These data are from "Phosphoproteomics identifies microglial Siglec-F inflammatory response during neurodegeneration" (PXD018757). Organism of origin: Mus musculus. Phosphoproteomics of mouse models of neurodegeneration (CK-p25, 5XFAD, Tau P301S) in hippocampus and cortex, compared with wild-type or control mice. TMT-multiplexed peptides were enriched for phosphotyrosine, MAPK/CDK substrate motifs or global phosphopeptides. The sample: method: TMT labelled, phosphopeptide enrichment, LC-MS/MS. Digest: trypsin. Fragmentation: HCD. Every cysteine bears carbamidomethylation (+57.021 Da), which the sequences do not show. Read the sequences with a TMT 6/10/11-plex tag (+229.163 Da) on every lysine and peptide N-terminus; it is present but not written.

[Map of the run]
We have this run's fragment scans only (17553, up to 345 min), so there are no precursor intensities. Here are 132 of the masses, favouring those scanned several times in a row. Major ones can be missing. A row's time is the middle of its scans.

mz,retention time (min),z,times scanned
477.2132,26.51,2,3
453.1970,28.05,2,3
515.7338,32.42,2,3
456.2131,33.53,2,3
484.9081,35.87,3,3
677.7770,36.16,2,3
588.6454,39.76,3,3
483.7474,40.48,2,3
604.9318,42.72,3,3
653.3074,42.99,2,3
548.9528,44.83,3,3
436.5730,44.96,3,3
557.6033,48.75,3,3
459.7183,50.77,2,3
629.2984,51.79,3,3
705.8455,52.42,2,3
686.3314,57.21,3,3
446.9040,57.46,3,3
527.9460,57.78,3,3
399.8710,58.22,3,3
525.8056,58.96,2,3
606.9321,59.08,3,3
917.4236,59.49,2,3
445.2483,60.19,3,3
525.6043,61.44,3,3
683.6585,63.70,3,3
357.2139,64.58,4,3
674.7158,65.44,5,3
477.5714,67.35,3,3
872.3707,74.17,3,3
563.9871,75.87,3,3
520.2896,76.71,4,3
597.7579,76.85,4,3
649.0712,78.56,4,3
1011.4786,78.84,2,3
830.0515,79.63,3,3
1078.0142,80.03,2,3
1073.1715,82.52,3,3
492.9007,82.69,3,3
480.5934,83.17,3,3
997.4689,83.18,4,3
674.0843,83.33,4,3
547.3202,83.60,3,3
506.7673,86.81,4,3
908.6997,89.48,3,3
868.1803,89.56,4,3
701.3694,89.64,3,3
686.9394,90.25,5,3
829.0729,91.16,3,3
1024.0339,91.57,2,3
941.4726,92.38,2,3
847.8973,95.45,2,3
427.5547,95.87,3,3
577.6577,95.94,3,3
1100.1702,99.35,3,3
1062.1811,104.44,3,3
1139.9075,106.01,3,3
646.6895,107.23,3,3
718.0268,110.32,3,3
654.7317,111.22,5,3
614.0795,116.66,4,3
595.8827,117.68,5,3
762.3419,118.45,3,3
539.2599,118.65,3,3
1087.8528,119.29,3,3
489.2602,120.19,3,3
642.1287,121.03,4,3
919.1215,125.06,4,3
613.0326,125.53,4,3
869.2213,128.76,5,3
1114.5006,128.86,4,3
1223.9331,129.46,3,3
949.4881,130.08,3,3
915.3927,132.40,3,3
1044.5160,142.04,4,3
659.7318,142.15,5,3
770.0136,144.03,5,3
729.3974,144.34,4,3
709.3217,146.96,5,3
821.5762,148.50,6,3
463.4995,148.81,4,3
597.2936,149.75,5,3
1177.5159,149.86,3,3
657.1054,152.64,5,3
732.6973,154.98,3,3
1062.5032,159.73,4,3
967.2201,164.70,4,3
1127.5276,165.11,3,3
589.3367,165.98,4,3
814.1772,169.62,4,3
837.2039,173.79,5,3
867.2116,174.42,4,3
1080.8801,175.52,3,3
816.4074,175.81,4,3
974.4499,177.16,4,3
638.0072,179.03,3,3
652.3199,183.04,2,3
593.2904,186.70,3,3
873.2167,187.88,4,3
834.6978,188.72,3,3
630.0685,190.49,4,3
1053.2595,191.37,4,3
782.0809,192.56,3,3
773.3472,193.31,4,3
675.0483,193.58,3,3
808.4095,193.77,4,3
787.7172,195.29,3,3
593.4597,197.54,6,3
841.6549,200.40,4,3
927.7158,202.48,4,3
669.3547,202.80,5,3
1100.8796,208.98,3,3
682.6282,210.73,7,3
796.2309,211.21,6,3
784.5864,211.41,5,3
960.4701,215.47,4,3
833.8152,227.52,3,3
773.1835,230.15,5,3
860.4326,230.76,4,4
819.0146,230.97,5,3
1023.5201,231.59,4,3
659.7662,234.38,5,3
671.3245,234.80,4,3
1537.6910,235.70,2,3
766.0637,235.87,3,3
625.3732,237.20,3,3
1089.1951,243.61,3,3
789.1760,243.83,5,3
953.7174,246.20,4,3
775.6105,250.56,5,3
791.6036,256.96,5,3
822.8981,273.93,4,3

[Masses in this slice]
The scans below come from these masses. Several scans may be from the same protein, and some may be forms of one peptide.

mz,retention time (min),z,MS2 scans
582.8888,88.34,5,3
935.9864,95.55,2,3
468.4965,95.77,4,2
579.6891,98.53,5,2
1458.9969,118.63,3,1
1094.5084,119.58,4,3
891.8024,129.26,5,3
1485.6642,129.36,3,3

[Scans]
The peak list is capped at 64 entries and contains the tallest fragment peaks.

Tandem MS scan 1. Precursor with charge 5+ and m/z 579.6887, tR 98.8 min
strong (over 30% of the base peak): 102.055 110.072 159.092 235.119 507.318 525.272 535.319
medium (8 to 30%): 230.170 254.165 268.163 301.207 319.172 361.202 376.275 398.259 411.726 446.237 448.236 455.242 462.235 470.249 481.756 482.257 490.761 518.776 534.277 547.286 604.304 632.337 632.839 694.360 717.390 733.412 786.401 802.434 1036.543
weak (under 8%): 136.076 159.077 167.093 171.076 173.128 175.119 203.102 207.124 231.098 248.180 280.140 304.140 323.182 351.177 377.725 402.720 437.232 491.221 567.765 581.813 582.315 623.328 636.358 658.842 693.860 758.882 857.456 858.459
Rank 1: APHWTSASLTEAAAHPHS(+79.97)PEMK
P(correct): 99%
Also possible: none close
Protein: Microtubule-associated protein 2 (Map2, P20357)
Peak assignments: 102.055 E immonium, 110.072 H immonium, 159.077 int SA, 159.092 W immonium, 203.102 int TE-CO, 207.124 int PH-CO, 230.170 cleaved tag, 231.098 int TE, 235.119 int PH, 268.163 b3^2+, 280.140 int AAH, 301.207 b1, 351.177 int AAAH, 361.202 b4^2+, 376.275 y1, 398.259 b2, 402.720 b5-H2O^2+, 411.726 b5^2+, 446.237 b6-H2O^2+, 455.242 b6^2+, 470.249 y6-H3PO4^2+, 481.756 b7-H2O^2+, 482.257 b7-H2O^2+ isotope, 490.761 b7^2+, 507.318 y2, 518.776 y7-H3PO4^2+, 525.272 b8-H2O^2+, 534.277 b8^2+, 535.319 b3, 567.765 y7^2+, 581.813 b9-H2O^2+, 582.315 b9-H2O^2+ isotope, 632.337 b10-H2O^2+, 632.839 b10-H2O^2+ isotope, 636.358 y3, 693.860 y11-H3PO4^2+, 733.412 y4, 802.434 y5-H3PO4, 1036.543 y7-H3PO4

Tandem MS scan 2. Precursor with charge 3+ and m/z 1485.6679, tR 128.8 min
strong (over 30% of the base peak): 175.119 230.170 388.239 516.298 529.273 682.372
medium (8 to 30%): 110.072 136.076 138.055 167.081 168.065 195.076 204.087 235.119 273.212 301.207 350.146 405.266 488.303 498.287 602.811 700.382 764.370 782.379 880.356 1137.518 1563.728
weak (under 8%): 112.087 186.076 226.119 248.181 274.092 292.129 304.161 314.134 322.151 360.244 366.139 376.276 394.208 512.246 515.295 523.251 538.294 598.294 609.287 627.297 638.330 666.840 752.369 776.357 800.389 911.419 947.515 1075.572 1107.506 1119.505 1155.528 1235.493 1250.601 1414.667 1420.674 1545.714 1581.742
Rank 1: ASQPS(+79.97)PPAQEAGYSTLAQSYTPDHPSELPEEPSS(+79.97)PQER
P(correct): 90%
Also possible: none close
Protein: Microtubule-associated protein 2 (Map2, P20357)
Peak assignments: 110.072 H immonium, 112.087 R-NH3 immonium, 136.076 Y immonium, 175.119 y1, 226.119 int QP, 230.170 cleaved tag, 235.119 int HP, 273.212 a1, 292.129 int AGY, 301.207 b1, 304.161 y2, 314.134 int TPD, 322.151 int HPS, 350.146 int PDH, 360.244 a2, 388.239 b2, 394.208 int PPAQ, 488.303 a3, 498.287 b3-H2O, 512.246 y4-NH3, 516.298 b3, 523.251 int PPAQE, 529.273 y4, 598.294 y5-H3PO4, 682.372 b5-H3PO4, 782.379 y7-H3PO4, 880.356 y7, 911.419 y8-H3PO4, 947.515 b8-H3PO4, 1075.572 b9-H3PO4, 1137.518 y10-H3PO4, 1155.528 b9-H2O, 1235.493 y10, 1250.601 y11-H3PO4, 1563.728 y14-H3PO4

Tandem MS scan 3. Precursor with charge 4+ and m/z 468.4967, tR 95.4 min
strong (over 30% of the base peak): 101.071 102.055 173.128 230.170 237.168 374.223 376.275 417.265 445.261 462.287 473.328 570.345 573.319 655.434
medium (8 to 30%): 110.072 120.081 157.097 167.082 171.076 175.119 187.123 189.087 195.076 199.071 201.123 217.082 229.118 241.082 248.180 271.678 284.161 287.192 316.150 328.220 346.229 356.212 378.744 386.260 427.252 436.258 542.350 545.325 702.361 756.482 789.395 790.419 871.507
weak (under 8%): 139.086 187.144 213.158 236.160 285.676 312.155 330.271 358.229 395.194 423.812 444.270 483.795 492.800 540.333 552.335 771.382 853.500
Rank 1: GSAQESLDTIS(+79.97)PK
P(correct): 99%
Also possible: none close
Protein: Microtubule-associated protein 2 (Map2, P20357)
Peak assignments: 101.071 Q immonium, 102.055 E immonium, 173.128 int SL-CO, 189.087 int ES-CO, 199.071 int ES-H2O, 201.123 int SL, 217.082 int ES, 229.118 int LD, 230.170 cleaved tag, 237.168 y2^2+, 271.678 y3-H3PO4^2+, 287.192 b1, 312.155 y3-NH3^2+, 316.150 int SLD, 328.220 y4-H3PO4^2+, 346.229 a2, 356.212 b2-H2O, 374.223 b2, 376.275 y1, 378.744 y5-H3PO4^2+, 417.265 a3, 427.252 b3-H2O, 436.258 y6-H3PO4^2+, 445.261 b3, 473.328 y2, 492.800 y7-H3PO4^2+, 542.350 y3-H3PO4, 545.325 a4, 573.319 b4, 655.434 y4-H3PO4, 702.361 b5, 756.482 y5-H3PO4, 771.382 b6-H2O, 789.395 b6, 871.507 y6-H3PO4

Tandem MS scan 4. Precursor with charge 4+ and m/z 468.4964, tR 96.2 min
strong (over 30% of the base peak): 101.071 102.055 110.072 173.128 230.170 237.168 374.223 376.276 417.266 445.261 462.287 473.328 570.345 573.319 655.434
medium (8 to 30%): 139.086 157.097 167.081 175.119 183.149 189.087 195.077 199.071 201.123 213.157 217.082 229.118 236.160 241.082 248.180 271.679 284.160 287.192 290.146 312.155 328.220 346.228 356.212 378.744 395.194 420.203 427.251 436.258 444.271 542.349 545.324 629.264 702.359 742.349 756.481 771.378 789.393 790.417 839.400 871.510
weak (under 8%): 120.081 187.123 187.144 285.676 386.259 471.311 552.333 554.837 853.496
Same precursor as scan 3. Recurring here: scan 3's b2, b3, b4, b5, b6, y1, y2 and y2^2+.
Rank 1: GSAQESLDTIS(+79.97)PK
P(correct): 99%
Also possible: none close
Protein: Microtubule-associated protein 2 (Map2, P20357)
Peak assignments: 101.071 Q immonium, 102.055 E immonium, 173.128 int SL-CO, 189.087 int ES-CO, 199.071 int ES-H2O, 201.123 int SL, 217.082 int ES, 229.118 int LD, 230.170 cleaved tag, 237.168 y2^2+, 271.679 y3-H3PO4^2+, 287.192 b1, 312.155 y3-NH3^2+, 328.220 y4-H3PO4^2+, 346.228 a2, 356.212 b2-H2O, 374.223 b2, 376.276 y1, 378.744 y5-H3PO4^2+, 417.266 a3, 427.251 b3-H2O, 436.258 y6-H3PO4^2+, 445.261 b3, 473.328 y2, 542.349 y3-H3PO4, 545.324 a4, 573.319 b4, 655.434 y4-H3PO4, 702.359 b5, 756.481 y5-H3PO4, 771.378 b6-H2O, 789.393 b6, 871.510 y6-H3PO4

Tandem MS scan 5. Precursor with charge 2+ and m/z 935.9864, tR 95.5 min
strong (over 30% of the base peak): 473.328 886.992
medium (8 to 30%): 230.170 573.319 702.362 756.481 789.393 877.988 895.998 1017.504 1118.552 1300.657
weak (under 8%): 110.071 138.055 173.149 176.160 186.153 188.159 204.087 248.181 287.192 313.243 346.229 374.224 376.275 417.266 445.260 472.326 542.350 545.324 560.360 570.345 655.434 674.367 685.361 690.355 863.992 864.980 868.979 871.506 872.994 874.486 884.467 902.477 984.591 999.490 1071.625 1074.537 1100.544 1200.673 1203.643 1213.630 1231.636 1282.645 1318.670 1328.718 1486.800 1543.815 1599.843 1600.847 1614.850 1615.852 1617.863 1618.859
Same neutral mass as scan 3, in a different charge state and at about the same time. Shared peaks include that scan's b1, b2, b3, b4, b5, b6, y1 and y2.
Rank 1: GSAQESLDTIS(+79.97)PK
P(correct): 99%
Also possible: none close
Protein: Microtubule-associated protein 2 (Map2, P20357)
Peak assignments: 230.170 cleaved tag, 287.192 b1, 346.229 a2, 374.224 b2, 376.275 y1, 417.266 a3, 445.260 b3, 473.328 y2, 542.350 y3-H3PO4, 545.324 a4, 573.319 b4, 655.434 y4-H3PO4, 674.367 a5, 702.362 b5, 756.481 y5-H3PO4, 789.393 b6, 871.506 y6-H3PO4, 874.486 a7, 884.467 b7-H2O, 886.992 parent-H3PO4^2+, 902.477 b7, 984.591 y7-H3PO4, 999.490 b8-H2O, 1017.504 b8, 1071.625 y8-H3PO4, 1100.544 b9-H2O, 1118.552 b9, 1200.673 y9-H3PO4, 1203.643 a10, 1213.630 b10-H2O, 1231.636 b10, 1300.657 b11-H3PO4, 1328.718 y10-H3PO4, 1486.800 y12-H3PO4

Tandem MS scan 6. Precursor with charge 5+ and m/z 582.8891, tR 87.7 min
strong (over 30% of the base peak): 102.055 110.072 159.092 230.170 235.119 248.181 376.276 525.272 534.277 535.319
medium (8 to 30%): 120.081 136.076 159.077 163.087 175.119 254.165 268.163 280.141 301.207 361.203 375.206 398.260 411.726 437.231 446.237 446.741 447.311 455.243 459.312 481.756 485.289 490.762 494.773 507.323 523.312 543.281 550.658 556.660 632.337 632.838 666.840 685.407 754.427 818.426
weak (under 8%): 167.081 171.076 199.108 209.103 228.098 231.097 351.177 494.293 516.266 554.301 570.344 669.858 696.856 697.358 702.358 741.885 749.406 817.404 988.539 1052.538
Rank 1: APHWTSAS(+79.97)LTEAAAHPHSPEM(+15.99)K
P(correct): 30%
Also possible: APHWTS(+79.97)ASLTEAAAHPHSPEM(+15.99)K (prob. 25%); APHWTSASLTEAAAHPHS(+79.97)PEM(+15.99)K (prob. 25%); APHWTSASLT(+79.97)EAAAHPHSPEM(+15.99)K (prob. 20%)
The fragments leave the site open.
Protein: Microtubule-associated protein 2 (Map2, P20357)
Peak assignments under the best match: 102.055 E immonium, 110.072 H immonium, 159.077 int SA, 159.092 W immonium, 209.103 int AH, 230.170 cleaved tag, 231.097 int TE, 235.119 int PH, 268.163 b3^2+, 280.141 int AAH, 301.207 b1, 351.177 int AAAH, 361.203 b4^2+, 375.206 y4^2+, 376.276 y1, 398.260 b2, 411.726 b5^2+, 446.237 b6-H2O^2+, 455.243 b6^2+, 459.312 y2-CH4SO, 481.756 b7-H2O^2+, 490.762 b7^2+, 507.323 a3, 523.312 y2, 525.272 b8-H3PO4^2+, 535.319 b3, 632.337 b10-H3PO4^2+, 632.838 b10-H3PO4^2+ isotope, 685.407 y4-CH4SO, 696.856 b11-H3PO4^2+, 697.358 b11-H3PO4^2+ isotope, 749.406 y4, 818.426 y5-H2O, 1052.538 y7-H2O

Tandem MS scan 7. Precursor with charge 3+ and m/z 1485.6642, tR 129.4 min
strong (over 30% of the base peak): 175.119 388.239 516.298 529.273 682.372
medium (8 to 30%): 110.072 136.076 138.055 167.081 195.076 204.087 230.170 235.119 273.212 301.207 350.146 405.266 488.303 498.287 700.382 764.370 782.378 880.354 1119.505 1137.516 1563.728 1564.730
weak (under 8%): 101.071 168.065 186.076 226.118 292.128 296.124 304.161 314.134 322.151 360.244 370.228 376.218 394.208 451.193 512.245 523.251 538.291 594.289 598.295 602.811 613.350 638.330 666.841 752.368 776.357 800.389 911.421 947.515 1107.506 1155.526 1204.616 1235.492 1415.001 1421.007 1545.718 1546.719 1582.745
The same precursor as scan 2. The peaks in common include that scan's b1, b2, b3, y1, y2, y4, y7 and y10.
Rank 1: ASQPS(+79.97)PPAQEAGYSTLAQSYTPDHPSELPEEPSS(+79.97)PQER
P(correct): 90%
Also possible: none close
Protein: Microtubule-associated protein 2 (Map2, P20357)
Peak assignments: 101.071 Q immonium, 110.072 H immonium, 136.076 Y immonium, 175.119 y1, 226.118 int QP, 230.170 cleaved tag, 235.119 int HP, 273.212 a1, 292.128 int AGY, 296.124 int TPD-H2O, 301.207 b1, 304.161 y2, 314.134 int TPD, 322.151 int HPS, 350.146 int PDH, 360.244 a2, 370.228 b2-H2O, 388.239 b2, 394.208 int PPAQ, 451.193 int TPDH, 488.303 a3, 498.287 b3-H2O, 512.245 y4-NH3, 516.298 b3, 523.251 int PPAQE, 529.273 y4, 594.289 int PPAQEA, 598.295 y5-H3PO4, 613.350 b4, 682.372 b5-H3PO4, 782.378 y7-H3PO4, 880.354 y7, 911.421 y8-H3PO4, 947.515 b8-H3PO4, 1137.516 y10-H3PO4, 1204.616 b10-H3PO4, 1235.492 y10, 1563.728 y14-H3PO4, 1564.730 y14-H3PO4 isotope

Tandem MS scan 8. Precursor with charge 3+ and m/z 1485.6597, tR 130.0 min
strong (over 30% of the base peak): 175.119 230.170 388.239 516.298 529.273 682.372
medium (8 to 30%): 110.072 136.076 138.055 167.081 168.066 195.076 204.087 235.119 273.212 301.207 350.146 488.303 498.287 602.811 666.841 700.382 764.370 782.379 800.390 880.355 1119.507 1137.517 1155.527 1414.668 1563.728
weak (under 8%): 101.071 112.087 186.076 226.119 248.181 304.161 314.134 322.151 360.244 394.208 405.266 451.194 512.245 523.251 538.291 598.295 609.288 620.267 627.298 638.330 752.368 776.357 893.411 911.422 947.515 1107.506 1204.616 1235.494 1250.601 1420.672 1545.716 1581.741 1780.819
The same precursor as scan 7. Recurring here: scan 7's b1, b2, b3, y1, y2, y4, y7 and y10.
Rank 1: ASQPS(+79.97)PPAQEAGYSTLAQSYTPDHPSELPEEPSS(+79.97)PQER
P(correct): 90%
Also possible: none close
Protein: Microtubule-associated protein 2 (Map2, P20357)
Peak assignments: 101.071 Q immonium, 110.072 H immonium, 112.087 R-NH3 immonium, 136.076 Y immonium, 175.119 y1, 226.119 int QP, 230.170 cleaved tag, 235.119 int HP, 273.212 a1, 301.207 b1, 304.161 y2, 314.134 int TPD, 322.151 int HPS, 350.146 int PDH, 360.244 a2, 388.239 b2, 394.208 int PPAQ, 451.194 int TPDH, 488.303 a3, 498.287 b3-H2O, 512.245 y4-NH3, 516.298 b3, 523.251 int PPAQE, 529.273 y4, 598.295 y5-H3PO4, 682.372 b5-H3PO4, 782.379 y7-H3PO4, 880.355 y7, 911.422 y8-H3PO4, 947.515 b8-H3PO4, 1137.517 y10-H3PO4, 1204.616 b10-H3PO4, 1235.494 y10, 1250.601 y11-H3PO4, 1563.728 y14-H3PO4

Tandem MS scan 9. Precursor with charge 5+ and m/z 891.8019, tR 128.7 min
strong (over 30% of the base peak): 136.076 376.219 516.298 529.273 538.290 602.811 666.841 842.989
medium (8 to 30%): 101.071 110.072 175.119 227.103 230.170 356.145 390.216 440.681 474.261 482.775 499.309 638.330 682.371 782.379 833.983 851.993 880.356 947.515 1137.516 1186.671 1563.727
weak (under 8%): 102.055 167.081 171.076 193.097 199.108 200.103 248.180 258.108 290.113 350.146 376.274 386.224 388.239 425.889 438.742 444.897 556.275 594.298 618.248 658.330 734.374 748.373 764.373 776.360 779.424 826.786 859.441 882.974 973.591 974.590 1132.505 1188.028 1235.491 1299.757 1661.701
The same neutral mass as scan 7, at another charge. The peaks in common include that scan's b2, b3, y1, y4, y7 and y10.
Rank 1: ASQPS(+79.97)PPAQEAGYSTLAQSYTPDHPSELPEEPSS(+79.97)PQER
P(correct): 80%
Also possible: ASQPS(+79.97)PPAQEAGYSTLAQSYTPDHPSELPEEPS(+79.97)SPQER (prob. 10%)
The fragments leave the site open.
Protein: Microtubule-associated protein 2 (Map2, P20357)
Peak assignments under the best match: 101.071 Q immonium, 102.055 E immonium, 110.072 H immonium, 136.076 Y immonium, 175.119 y1, 230.170 cleaved tag, 258.108 int EAG, 350.146 int PDH, 356.145 int PEE, 388.239 b2, 440.681 y7^2+, 516.298 b3, 529.273 y4, 618.248 y10^2+, 682.371 b5-H3PO4, 779.424 b6-H3PO4, 782.379 y7-H3PO4, 880.356 y7, 947.515 b8-H3PO4, 1132.505 y20-H3PO4^2+, 1235.491 y10, 1563.727 y14-H3PO4, 1661.701 y14

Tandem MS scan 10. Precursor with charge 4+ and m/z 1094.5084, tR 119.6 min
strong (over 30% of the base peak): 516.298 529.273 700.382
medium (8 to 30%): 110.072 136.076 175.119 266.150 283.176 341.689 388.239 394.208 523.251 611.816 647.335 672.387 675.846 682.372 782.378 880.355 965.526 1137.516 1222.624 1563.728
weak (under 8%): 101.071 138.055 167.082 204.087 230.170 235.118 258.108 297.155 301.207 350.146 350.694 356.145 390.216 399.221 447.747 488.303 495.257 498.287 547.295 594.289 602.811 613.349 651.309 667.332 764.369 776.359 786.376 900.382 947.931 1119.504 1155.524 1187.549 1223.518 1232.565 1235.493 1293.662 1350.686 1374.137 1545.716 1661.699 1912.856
Compared with scan 8, this peptide measures about 79.95 Da lighter. Recurring here: that scan's b1, b2, b3, y1, y4, y7 and y10.
Rank 1: ASQPSPPAQEAGYSTLAQSYTPDHPSELPEEPSS(+79.97)PQER
P(correct): 75%
Also possible: ASQPSPPAQEAGYSTLAQSYTPDHPSELPEEPS(+79.97)SPQER (prob. 15%)
The fragments leave the site open.
Protein: Microtubule-associated protein 2 (Map2, P20357)
Peak assignments under the best match: 101.071 Q immonium, 110.072 H immonium, 136.076 Y immonium, 175.119 y1, 230.170 cleaved tag, 235.118 int HP, 258.108 int QE, 266.150 int PPA, 297.155 int PAQ, 301.207 b1, 350.146 int PDH, 356.145 int PEE, 388.239 b2, 394.208 int PPAQ, 488.303 a3, 498.287 b3-H2O, 516.298 b3, 523.251 int PPAQE, 529.273 y4, 594.289 int PPAQEA, 613.349 b4, 672.387 a5, 682.372 b5-H2O, 700.382 b5, 782.378 y7-H3PO4, 880.355 y7, 965.526 b8, 1222.624 b10, 1235.493 y10, 1293.662 b11, 1350.686 b12, 1563.728 y14-H3PO4, 1661.699 y14, 1912.856 y17-H3PO4

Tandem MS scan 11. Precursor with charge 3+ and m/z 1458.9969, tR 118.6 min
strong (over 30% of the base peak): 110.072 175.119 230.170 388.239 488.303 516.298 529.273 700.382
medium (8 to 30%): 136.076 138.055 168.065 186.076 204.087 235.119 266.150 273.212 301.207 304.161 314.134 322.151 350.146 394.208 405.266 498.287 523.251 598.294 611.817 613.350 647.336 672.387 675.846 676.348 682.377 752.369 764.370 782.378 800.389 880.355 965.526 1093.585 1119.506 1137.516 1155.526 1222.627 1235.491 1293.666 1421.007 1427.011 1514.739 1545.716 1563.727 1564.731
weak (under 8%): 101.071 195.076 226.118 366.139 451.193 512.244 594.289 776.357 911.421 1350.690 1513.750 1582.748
Against scan 8, the neutral mass is about 79.99 Da lighter. Recurring here: that scan's b1, b2, b3, y1, y2, y4, y7 and y10.
Rank 1: ASQPSPPAQEAGYSTLAQSYTPDHPSELPEEPSS(+79.97)PQER
P(correct): 98%
Also possible: none close
Protein: Microtubule-associated protein 2 (Map2, P20357)
Peak assignments: 101.071 Q immonium, 110.072 H immonium, 136.076 Y immonium, 175.119 y1, 226.118 int QP, 230.170 cleaved tag, 235.119 int HP, 266.150 int PPA, 273.212 a1, 301.207 b1, 304.161 y2, 314.134 int TPD, 322.151 int HPS, 350.146 int PDH, 388.239 b2, 394.208 int PPAQ, 451.193 int TPDH, 488.303 a3, 498.287 b3-H2O, 512.244 y4-NH3, 516.298 b3, 523.251 int PPAQE, 529.273 y4, 594.289 int PPAQEA, 598.294 y5-H3PO4, 613.350 b4, 672.387 a5, 682.377 b5-H2O, 700.382 b5, 782.378 y7-H3PO4, 880.355 y7, 911.421 y8-H3PO4, 965.526 b8, 1093.585 b9, 1137.516 y10-H3PO4, 1222.627 b10, 1235.491 y10, 1293.666 b11, 1350.690 b12, 1513.750 b13, 1563.727 y14-H3PO4, 1564.731 y14-H3PO4 isotope

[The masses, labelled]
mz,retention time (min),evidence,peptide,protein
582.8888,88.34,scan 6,APHWTSAS(+79.97)LTEAAAHPHSPEM(+15.99)K (site uncertain),Map2
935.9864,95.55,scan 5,GSAQESLDTIS(+79.97)PK,Map2
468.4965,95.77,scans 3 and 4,GSAQESLDTIS(+79.97)PK,Map2
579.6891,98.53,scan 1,APHWTSASLTEAAAHPHS(+79.97)PEMK,Map2
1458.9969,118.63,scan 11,ASQPSPPAQEAGYSTLAQSYTPDHPSELPEEPSS(+79.97)PQER,Map2
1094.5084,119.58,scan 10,ASQPSPPAQEAGYSTLAQSYTPDHPSELPEEPSS(+79.97)PQER (site uncertain),Map2
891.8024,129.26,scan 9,ASQPS(+79.97)PPAQEAGYSTLAQSYTPDHPSELPEEPSS(+79.97)PQER (site uncertain),Map2
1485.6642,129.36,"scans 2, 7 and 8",ASQPS(+79.97)PPAQEAGYSTLAQSYTPDHPSELPEEPSS(+79.97)PQER,Map2

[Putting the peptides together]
- Scans 1, 2, 3, 4, 5, 6, 7, 8, 9, 10 and 11: 3 peptides of Microtubule-associated protein 2 (Map2, P20357). These scans cover residues 11-32, 598-610 and 622-659 of its 1828 residues.